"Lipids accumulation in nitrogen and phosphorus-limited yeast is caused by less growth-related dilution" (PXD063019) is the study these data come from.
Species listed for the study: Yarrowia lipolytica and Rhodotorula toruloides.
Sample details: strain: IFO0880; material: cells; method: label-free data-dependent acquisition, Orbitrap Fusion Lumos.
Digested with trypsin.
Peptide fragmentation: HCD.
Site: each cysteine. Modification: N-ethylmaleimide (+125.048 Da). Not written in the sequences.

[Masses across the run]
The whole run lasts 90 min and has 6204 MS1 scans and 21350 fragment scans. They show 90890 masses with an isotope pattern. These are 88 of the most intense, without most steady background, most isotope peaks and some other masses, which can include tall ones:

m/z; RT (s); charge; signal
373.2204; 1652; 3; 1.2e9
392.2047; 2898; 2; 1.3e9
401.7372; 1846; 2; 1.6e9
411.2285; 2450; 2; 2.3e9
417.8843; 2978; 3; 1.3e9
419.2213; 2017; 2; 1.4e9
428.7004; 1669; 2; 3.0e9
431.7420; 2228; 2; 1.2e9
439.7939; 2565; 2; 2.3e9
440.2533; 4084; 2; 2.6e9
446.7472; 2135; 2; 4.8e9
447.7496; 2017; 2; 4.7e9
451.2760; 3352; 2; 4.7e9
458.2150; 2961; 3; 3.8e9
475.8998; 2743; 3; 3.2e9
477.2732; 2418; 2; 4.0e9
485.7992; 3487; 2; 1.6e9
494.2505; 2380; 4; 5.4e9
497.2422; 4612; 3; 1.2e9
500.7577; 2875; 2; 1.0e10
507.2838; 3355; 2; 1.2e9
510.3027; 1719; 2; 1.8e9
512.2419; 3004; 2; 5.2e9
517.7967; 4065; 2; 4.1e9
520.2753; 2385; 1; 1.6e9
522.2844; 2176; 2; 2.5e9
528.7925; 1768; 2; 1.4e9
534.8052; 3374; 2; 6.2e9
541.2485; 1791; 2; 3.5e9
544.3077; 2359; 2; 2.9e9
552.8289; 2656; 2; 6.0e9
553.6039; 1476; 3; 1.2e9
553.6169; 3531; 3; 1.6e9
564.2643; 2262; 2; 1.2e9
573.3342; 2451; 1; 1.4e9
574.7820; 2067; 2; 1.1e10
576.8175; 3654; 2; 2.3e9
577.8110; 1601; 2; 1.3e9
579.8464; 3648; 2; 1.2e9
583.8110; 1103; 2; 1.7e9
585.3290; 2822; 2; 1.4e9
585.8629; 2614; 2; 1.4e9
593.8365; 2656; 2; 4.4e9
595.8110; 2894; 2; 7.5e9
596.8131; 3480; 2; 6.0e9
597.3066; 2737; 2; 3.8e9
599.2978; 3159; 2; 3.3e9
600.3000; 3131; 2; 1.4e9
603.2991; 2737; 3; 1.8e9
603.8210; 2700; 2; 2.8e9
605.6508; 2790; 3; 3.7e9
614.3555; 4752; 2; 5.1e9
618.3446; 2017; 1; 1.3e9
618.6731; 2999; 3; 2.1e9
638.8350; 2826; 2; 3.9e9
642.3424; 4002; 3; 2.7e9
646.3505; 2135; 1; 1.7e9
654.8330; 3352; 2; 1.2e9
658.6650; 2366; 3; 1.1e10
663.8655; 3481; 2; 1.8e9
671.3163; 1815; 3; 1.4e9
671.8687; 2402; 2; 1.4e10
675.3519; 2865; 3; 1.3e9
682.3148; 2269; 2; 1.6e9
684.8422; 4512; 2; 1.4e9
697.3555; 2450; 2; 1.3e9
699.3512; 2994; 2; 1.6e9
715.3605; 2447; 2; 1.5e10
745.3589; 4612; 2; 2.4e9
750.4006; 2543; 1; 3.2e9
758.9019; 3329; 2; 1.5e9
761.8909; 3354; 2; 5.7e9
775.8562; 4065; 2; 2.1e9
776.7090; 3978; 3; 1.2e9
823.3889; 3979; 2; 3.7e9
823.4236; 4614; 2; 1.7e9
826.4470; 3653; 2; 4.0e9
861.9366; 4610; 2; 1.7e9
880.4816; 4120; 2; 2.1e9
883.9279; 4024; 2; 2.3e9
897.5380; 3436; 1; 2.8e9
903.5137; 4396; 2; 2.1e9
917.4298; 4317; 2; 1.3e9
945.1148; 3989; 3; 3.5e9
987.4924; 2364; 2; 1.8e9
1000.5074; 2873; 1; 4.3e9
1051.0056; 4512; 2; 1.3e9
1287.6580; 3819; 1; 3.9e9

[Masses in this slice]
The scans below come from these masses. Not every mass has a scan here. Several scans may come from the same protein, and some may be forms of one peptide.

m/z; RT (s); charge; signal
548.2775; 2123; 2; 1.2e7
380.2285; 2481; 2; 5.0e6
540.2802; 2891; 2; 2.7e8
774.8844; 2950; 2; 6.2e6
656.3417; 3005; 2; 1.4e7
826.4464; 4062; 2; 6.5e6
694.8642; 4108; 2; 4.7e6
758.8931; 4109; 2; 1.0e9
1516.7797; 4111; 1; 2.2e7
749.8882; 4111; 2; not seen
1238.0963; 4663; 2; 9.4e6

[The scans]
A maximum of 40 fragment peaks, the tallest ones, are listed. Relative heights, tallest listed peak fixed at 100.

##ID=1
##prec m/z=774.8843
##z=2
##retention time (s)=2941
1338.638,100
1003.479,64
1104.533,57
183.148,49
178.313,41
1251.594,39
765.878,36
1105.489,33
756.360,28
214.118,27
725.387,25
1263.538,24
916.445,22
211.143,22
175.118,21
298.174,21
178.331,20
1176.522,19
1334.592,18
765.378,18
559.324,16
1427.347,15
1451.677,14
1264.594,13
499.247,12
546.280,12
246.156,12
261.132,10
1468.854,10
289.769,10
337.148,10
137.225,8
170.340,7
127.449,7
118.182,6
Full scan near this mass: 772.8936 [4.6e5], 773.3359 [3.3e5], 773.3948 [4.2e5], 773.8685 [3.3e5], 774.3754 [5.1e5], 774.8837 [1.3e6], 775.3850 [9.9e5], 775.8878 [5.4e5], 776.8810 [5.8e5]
ID: PLSFTSNQDEAIAR (high)
Protein: FGENESH: predicted gene_16.44 protein (FGENESH: predicted gene_16.44, A0A0K3CR26)
Assignments: y(1) = 175.118; a(2) = 183.148; b(2) = 211.143; y(2) = 246.156; b(3) = 298.174; y(5) = 559.324; prec-H2O++ = 765.878; y(8) = 916.445; y(9) = 1003.479; y(10) = 1104.533; y(11) = 1251.594; y(12) = 1338.638

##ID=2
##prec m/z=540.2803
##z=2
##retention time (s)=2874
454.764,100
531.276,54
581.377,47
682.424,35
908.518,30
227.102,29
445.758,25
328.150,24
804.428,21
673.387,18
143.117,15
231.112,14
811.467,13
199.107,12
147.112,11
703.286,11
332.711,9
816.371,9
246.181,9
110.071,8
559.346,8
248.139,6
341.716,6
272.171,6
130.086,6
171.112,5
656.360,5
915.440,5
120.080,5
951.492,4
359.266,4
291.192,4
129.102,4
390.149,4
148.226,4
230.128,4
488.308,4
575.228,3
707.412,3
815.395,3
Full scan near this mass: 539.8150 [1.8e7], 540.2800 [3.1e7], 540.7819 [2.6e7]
ID: QFMNAEIVK (high)
Protein: FGENESH: predicted gene_16.44 protein (FGENESH: predicted gene_16.44, A0A0K3CR26)
Assignments: imm(F) = 120.080; y(1)-H2O = 129.102; y(1)-NH3 = 130.086; y(1) = 147.112; y(2) = 246.181; a(2) = 248.139; y(3) = 359.266; b(3)-NH3 = 390.149; y(4) = 488.308; prec-H2O++ = 531.276; y(5) = 559.346; b(5)-NH3 = 575.228; y(6)-NH3 = 656.360; y(6) = 673.387; b(6)-H2O = 703.286; y(7) = 804.428; b(7)-H2O = 816.371; b(8)-H2O = 915.440; y(8) = 951.492

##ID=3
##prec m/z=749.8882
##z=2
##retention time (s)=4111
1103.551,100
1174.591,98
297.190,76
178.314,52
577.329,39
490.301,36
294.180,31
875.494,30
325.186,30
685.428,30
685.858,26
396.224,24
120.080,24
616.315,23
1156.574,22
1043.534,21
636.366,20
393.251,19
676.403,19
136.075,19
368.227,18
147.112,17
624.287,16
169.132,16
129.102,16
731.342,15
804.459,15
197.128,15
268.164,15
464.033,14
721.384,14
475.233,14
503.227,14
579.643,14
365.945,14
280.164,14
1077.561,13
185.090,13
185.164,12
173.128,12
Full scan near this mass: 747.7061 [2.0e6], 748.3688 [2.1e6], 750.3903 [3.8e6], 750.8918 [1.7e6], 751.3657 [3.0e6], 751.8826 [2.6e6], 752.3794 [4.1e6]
ID: GAT(-h2o)LACAQVSPVFK (fairly high)
Protein: FGENESH: predicted gene_16.44 protein (FGENESH: predicted gene_16.44, A0A0K3CR26)
Assignments: imm(F) = 120.080; y(1)-H2O = 129.102; y(1) = 147.112; int. T(-h2o)L-CO = 169.132; int. SP = 185.090; int. T(-h2o)L = 197.128; int. AT(-h2o)L = 268.164; y(2) = 294.180; a(4) = 297.190; b(4) = 325.186; a(5) = 368.227; y(3) = 393.251; b(5) = 396.224; y(4) = 490.301; y(5) = 577.329; b(6) = 624.287; y(6) = 676.403; y(12)++ = 685.858; y(13)++ = 721.384; y(7) = 804.459; y(8) = 875.494; y(9) = 1103.551; y(10)-H2O = 1156.574; y(10) = 1174.591

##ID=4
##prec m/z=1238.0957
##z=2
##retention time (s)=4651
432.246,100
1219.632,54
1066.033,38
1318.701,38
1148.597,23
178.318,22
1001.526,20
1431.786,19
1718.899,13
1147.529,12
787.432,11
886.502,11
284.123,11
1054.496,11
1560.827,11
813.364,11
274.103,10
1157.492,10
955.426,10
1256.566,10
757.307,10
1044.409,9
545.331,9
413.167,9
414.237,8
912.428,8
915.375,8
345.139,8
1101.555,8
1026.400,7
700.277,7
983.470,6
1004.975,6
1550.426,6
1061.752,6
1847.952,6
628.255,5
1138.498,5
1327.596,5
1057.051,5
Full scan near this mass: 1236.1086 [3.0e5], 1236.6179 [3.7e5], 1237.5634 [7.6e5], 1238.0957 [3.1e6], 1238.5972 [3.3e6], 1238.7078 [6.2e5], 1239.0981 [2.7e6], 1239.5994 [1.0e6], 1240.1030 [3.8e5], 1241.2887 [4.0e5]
ID: SADAPADEGTEIVAFDVGNAIPSTK (high)
Protein: FGENESH: predicted gene_16.44 protein (FGENESH: predicted gene_16.44, A0A0K3CR26)
Assignments: b(3) = 274.103; int. DAP = 284.123; b(4) = 345.139; int. PADE = 413.167; y(4)-H2O = 414.237; y(4) = 432.246; y(5) = 545.331; b(7) = 628.255; b(8) = 757.307; y(8) = 787.432; y(9) = 886.502; b(10) = 915.375; y(10) = 1001.526; b(11)-H2O = 1026.400; b(11) = 1044.409; y(21)++ = 1066.033; y(22)++ = 1101.555; y(11) = 1148.597; b(12) = 1157.492; y(12) = 1219.632; b(13) = 1256.566; y(13) = 1318.701; b(14) = 1327.596; y(14) = 1431.786; y(15) = 1560.827; y(17) = 1718.899; y(18) = 1847.952

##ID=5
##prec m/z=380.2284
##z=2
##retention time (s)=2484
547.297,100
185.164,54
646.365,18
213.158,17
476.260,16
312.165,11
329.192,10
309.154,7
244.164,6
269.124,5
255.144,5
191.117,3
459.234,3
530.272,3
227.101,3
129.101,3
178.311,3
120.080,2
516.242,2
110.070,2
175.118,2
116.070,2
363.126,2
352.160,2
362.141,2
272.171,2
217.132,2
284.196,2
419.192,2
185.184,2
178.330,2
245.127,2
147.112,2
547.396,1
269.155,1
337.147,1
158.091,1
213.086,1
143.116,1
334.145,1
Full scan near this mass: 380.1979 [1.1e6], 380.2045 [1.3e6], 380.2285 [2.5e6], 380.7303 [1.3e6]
ID: LVAFGPR (high)
Protein: FGENESH: predicted gene_16.44 protein (FGENESH: predicted gene_16.44, A0A0K3CR26)
Assignments: imm(F) = 120.080; y(1)-NH3 = 158.091; y(1) = 175.118; a(2) = 185.164; b(2) = 213.158; y(2)-NH3 = 255.144; y(2) = 272.171; b(3) = 284.196; y(3)-NH3 = 312.165; y(3) = 329.192; y(4)-NH3 = 459.234; y(4) = 476.260; y(5)-NH3 = 530.272; y(5) = 547.297; y(6) = 646.365

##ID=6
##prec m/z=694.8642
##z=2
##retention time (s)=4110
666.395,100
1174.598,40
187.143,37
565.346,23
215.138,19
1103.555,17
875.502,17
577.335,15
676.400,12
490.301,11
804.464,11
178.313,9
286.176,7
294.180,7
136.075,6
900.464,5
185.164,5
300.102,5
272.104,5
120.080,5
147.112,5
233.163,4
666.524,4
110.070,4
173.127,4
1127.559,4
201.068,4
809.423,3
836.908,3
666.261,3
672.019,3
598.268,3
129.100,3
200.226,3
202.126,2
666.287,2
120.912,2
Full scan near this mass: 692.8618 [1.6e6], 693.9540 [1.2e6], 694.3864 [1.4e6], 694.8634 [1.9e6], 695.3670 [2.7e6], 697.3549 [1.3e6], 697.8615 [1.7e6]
Against scan 3, the neutral mass is about 110.05 Da lighter. Recurring here: scan 3's y(2), y(4), y(5), y(6), y(7), y(8), y(9) and y(10). Moved by the same mass: scan 3's b(4) to 215.138 (b(2) here), b(5) to 286.176 (b(3) here).
ID: TLACAQVSPVFK (high)
Protein: FGENESH: predicted gene_16.44 protein (FGENESH: predicted gene_16.44, A0A0K3CR26)
Assignments: imm(F) = 120.080; y(1)-H2O = 129.100; y(1) = 147.112; a(2) = 187.143; b(2) = 215.138; int. AC-CO = 272.104; b(3) = 286.176; y(2) = 294.180; int. AC = 300.102; y(4) = 490.301; y(5) = 577.335; y(6) = 676.400; y(7) = 804.464; y(8) = 875.502; y(9) = 1103.555; y(10) = 1174.598

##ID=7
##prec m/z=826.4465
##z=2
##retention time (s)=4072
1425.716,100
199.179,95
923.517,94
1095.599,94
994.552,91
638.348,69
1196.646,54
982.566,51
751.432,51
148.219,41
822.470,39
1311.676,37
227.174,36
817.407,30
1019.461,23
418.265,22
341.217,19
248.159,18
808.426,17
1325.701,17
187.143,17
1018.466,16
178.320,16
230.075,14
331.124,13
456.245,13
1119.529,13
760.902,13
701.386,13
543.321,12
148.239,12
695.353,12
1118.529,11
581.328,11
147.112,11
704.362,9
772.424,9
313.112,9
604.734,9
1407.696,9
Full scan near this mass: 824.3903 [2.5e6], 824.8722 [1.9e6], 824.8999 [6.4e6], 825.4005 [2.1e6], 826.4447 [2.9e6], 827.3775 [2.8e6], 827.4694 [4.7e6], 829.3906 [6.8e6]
ID: LINDTTATALGYGITK (high)
Protein: FGENESH: predicted gene_16.44 protein (FGENESH: predicted gene_16.44, A0A0K3CR26)
Assignments: y(1) = 147.112; a(2) = 199.179; b(2) = 227.174; int. ND = 230.075; y(2) = 248.159; int. NDT-H2O = 313.112; int. NDT = 331.124; b(3) = 341.217; y(4) = 418.265; b(4) = 456.245; y(5) = 581.328; y(6) = 638.348; y(14)-H2O++ = 704.362; y(7) = 751.432; y(15)-H2O++ = 760.902; y(8) = 822.470; y(9) = 923.517; y(10) = 994.552; y(11) = 1095.599; y(12) = 1196.646; y(13) = 1311.676; y(14)-H2O = 1407.696; y(14) = 1425.716
Likely also present: TILGATNPLASAPGTIR (2+, m/z 826.97): y(5) = 543.321; y(7) = 701.386; y(8) = 772.424; y(10) = 982.566

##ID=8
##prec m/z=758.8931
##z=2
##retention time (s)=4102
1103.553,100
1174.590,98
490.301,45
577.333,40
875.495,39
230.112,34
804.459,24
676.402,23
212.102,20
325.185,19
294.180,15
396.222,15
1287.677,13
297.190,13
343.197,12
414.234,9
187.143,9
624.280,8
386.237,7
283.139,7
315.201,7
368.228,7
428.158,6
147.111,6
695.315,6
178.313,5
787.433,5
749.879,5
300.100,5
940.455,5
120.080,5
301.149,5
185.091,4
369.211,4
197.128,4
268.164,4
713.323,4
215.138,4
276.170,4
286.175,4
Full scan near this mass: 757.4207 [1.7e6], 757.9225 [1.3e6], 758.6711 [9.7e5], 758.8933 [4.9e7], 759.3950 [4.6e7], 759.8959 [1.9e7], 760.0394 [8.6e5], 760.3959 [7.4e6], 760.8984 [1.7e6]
Against scan 3, the neutral mass is about 18.01 Da heavier. Recurring here: scan 3's y(2), y(4), y(5), y(6), y(7), y(8), y(9) and y(10). Shifted by that mass: that scan's b(4) to 343.197, b(5) to 414.234.
ID: GATLACAQVSPVFK (high)
Protein: FGENESH: predicted gene_16.44 protein (FGENESH: predicted gene_16.44, A0A0K3CR26)
Assignments: imm(F) = 120.080; y(1) = 147.111; int. SP = 185.091; int. TL-CO = 187.143; int. PV = 197.128; b(3)-H2O = 212.102; int. TL = 215.138; b(3) = 230.112; int. ATL-H2O = 268.164; y(2)-H2O = 276.170; int. ATL = 286.175; y(2) = 294.180; int. AC = 300.100; a(4) = 315.201; b(4)-H2O = 325.185; b(4) = 343.197; a(5) = 386.237; b(5)-H2O = 396.222; b(5) = 414.234; int. CAQ = 428.158; y(4) = 490.301; y(5) = 577.333; b(6)-H2O = 624.280; y(6) = 676.402; b(7)-H2O = 695.315; b(7) = 713.323; y(7)-NH3 = 787.433; y(7) = 804.459; y(8) = 875.495; b(9) = 940.455; y(9) = 1103.553; y(10) = 1174.590; y(11) = 1287.677

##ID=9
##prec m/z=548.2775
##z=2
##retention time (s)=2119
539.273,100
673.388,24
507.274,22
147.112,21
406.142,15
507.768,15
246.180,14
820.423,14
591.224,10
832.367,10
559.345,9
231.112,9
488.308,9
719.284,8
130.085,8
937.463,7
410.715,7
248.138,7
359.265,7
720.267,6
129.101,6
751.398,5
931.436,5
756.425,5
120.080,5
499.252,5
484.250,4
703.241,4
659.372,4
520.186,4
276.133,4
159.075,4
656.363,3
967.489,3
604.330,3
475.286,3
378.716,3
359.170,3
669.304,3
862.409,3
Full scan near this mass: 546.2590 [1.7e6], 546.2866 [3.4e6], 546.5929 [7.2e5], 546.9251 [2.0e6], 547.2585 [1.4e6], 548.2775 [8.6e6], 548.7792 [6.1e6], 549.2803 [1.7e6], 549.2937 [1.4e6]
Compared with scan 2, the neutral mass is about 15.99 Da heavier. Shared peaks include that scan's y(1), y(2), y(3), y(4), y(5) and y(6). Moved by the same mass: scan 2's y(7) to 820.423, y(8) to 967.489.
ID: QFM(ox)NAEIVK (high)
Protein: FGENESH: predicted gene_16.44 protein (FGENESH: predicted gene_16.44, A0A0K3CR26)
Assignments: imm(F) = 120.080; y(1)-H2O = 129.101; y(1)-NH3 = 130.085; y(1) = 147.112; y(2) = 246.180; a(2) = 248.138; b(2) = 276.133; b(3)-CH4SO = 359.170; y(3) = 359.265; y(7)-CH4SO++ = 378.716; b(3)-NH3 = 406.142; y(7)++ = 410.715; y(8)++ = 484.250; y(4) = 488.308; b(4)-NH3 = 520.186; prec-H2O++ = 539.273; y(5) = 559.345; b(5)-NH3 = 591.224; y(6)-NH3 = 656.363; y(6) = 673.388; b(6)-H2O = 719.284; b(6)-NH3 = 720.267; y(7)-CH4SO = 756.425; y(7) = 820.423; b(7)-H2O = 832.367; b(8)-H2O = 931.436; y(8) = 967.489

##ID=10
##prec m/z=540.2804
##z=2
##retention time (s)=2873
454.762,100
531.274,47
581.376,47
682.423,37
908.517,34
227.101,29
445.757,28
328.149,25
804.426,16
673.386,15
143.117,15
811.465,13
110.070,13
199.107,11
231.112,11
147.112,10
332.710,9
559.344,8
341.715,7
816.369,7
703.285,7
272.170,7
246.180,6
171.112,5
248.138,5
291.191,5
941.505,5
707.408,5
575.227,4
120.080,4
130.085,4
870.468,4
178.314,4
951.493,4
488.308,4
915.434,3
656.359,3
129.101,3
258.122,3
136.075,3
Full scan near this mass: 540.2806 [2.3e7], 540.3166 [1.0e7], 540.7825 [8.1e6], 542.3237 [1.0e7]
Same precursor as scan 2 and at about the same time. The peaks in common include that scan's y(1), y(2), y(4), y(5), y(6), y(7) and y(8).
ID: QFMNAEIVK (high)
Protein: FGENESH: predicted gene_16.44 protein (FGENESH: predicted gene_16.44, A0A0K3CR26)
Assignments: imm(F) = 120.080; y(1)-H2O = 129.101; y(1)-NH3 = 130.085; y(1) = 147.112; y(2) = 246.180; a(2) = 248.138; b(2)-H2O = 258.122; y(4) = 488.308; prec-H2O++ = 531.274; y(5) = 559.344; b(5)-NH3 = 575.227; y(6)-NH3 = 656.359; y(6) = 673.386; b(6)-H2O = 703.285; y(7) = 804.426; b(7)-H2O = 816.369; b(8)-H2O = 915.434; y(8) = 951.493

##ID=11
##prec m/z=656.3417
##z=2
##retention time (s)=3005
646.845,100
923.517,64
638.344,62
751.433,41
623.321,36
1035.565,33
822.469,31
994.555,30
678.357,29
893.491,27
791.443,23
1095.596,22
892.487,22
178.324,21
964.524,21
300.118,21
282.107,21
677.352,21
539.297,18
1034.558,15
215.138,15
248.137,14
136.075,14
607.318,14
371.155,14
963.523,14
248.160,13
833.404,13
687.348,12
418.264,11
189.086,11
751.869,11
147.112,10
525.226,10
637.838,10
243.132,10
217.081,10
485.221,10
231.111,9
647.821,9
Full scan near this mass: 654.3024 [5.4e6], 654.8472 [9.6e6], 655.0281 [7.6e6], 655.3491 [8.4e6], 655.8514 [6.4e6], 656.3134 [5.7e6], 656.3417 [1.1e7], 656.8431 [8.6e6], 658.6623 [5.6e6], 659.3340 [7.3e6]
Compared with scan 7, this peptide measures about 340.21 Da lighter. Shared peaks include scan 7's y(2), y(4), y(6), y(7), y(8), y(9), y(10) and y(11).
ID: DTTATALGYGITK (high)
Protein: FGENESH: predicted gene_16.44 protein (FGENESH: predicted gene_16.44, A0A0K3CR26)
Assignments: imm(Y) = 136.075; y(1) = 147.112; a(2) = 189.086; int. IT = 215.138; b(2) = 217.081; y(2) = 248.160; b(3)-H2O = 300.118; b(4)-H2O = 371.155; y(4) = 418.264; y(11)-H2O++ = 539.297; y(6) = 638.344; prec-NH3++ = 647.821; y(7) = 751.433; y(8) = 822.469; y(9) = 923.517; y(10) = 994.555; y(11) = 1095.596

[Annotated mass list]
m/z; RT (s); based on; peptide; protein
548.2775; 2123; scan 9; QFM(ox)NAEIVK; FGENESH: predicted gene_16.44 protein (A0A0K3CR26)
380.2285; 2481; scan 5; LVAFGPR; FGENESH: predicted gene_16.44 protein (A0A0K3CR26)
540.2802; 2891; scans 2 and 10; QFMNAEIVK; FGENESH: predicted gene_16.44 protein (A0A0K3CR26)
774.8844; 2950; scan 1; PLSFTSNQDEAIAR; FGENESH: predicted gene_16.44 protein (A0A0K3CR26)
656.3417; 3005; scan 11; DTTATALGYGITK; FGENESH: predicted gene_16.44 protein (A0A0K3CR26)
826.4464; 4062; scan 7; LINDTTATALGYGITK; FGENESH: predicted gene_16.44 protein (A0A0K3CR26)
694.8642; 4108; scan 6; TLACAQVSPVFK; FGENESH: predicted gene_16.44 protein (A0A0K3CR26)
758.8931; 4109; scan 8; GATLACAQVSPVFK; FGENESH: predicted gene_16.44 protein (A0A0K3CR26)
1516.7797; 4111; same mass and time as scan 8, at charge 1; GATLACAQVSPVFK; FGENESH: predicted gene_16.44 protein (A0A0K3CR26)
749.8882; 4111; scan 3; GAT(-h2o)LACAQVSPVFK; FGENESH: predicted gene_16.44 protein (A0A0K3CR26)
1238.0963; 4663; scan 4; SADAPADEGTEIVAFDVGNAIPSTK; FGENESH: predicted gene_16.44 protein (A0A0K3CR26)

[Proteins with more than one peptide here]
- Scans 1, 2, 3, 4, 5, 6, 7, 8, 9, 10 and 11: 8 peptides of FGENESH: predicted gene_16.44 protein (FGENESH: predicted gene_16.44, A0A0K3CR26). These scans cover residues 39-45, 86-94, 170-185, 360-387 and 408-432 of its 793 residues.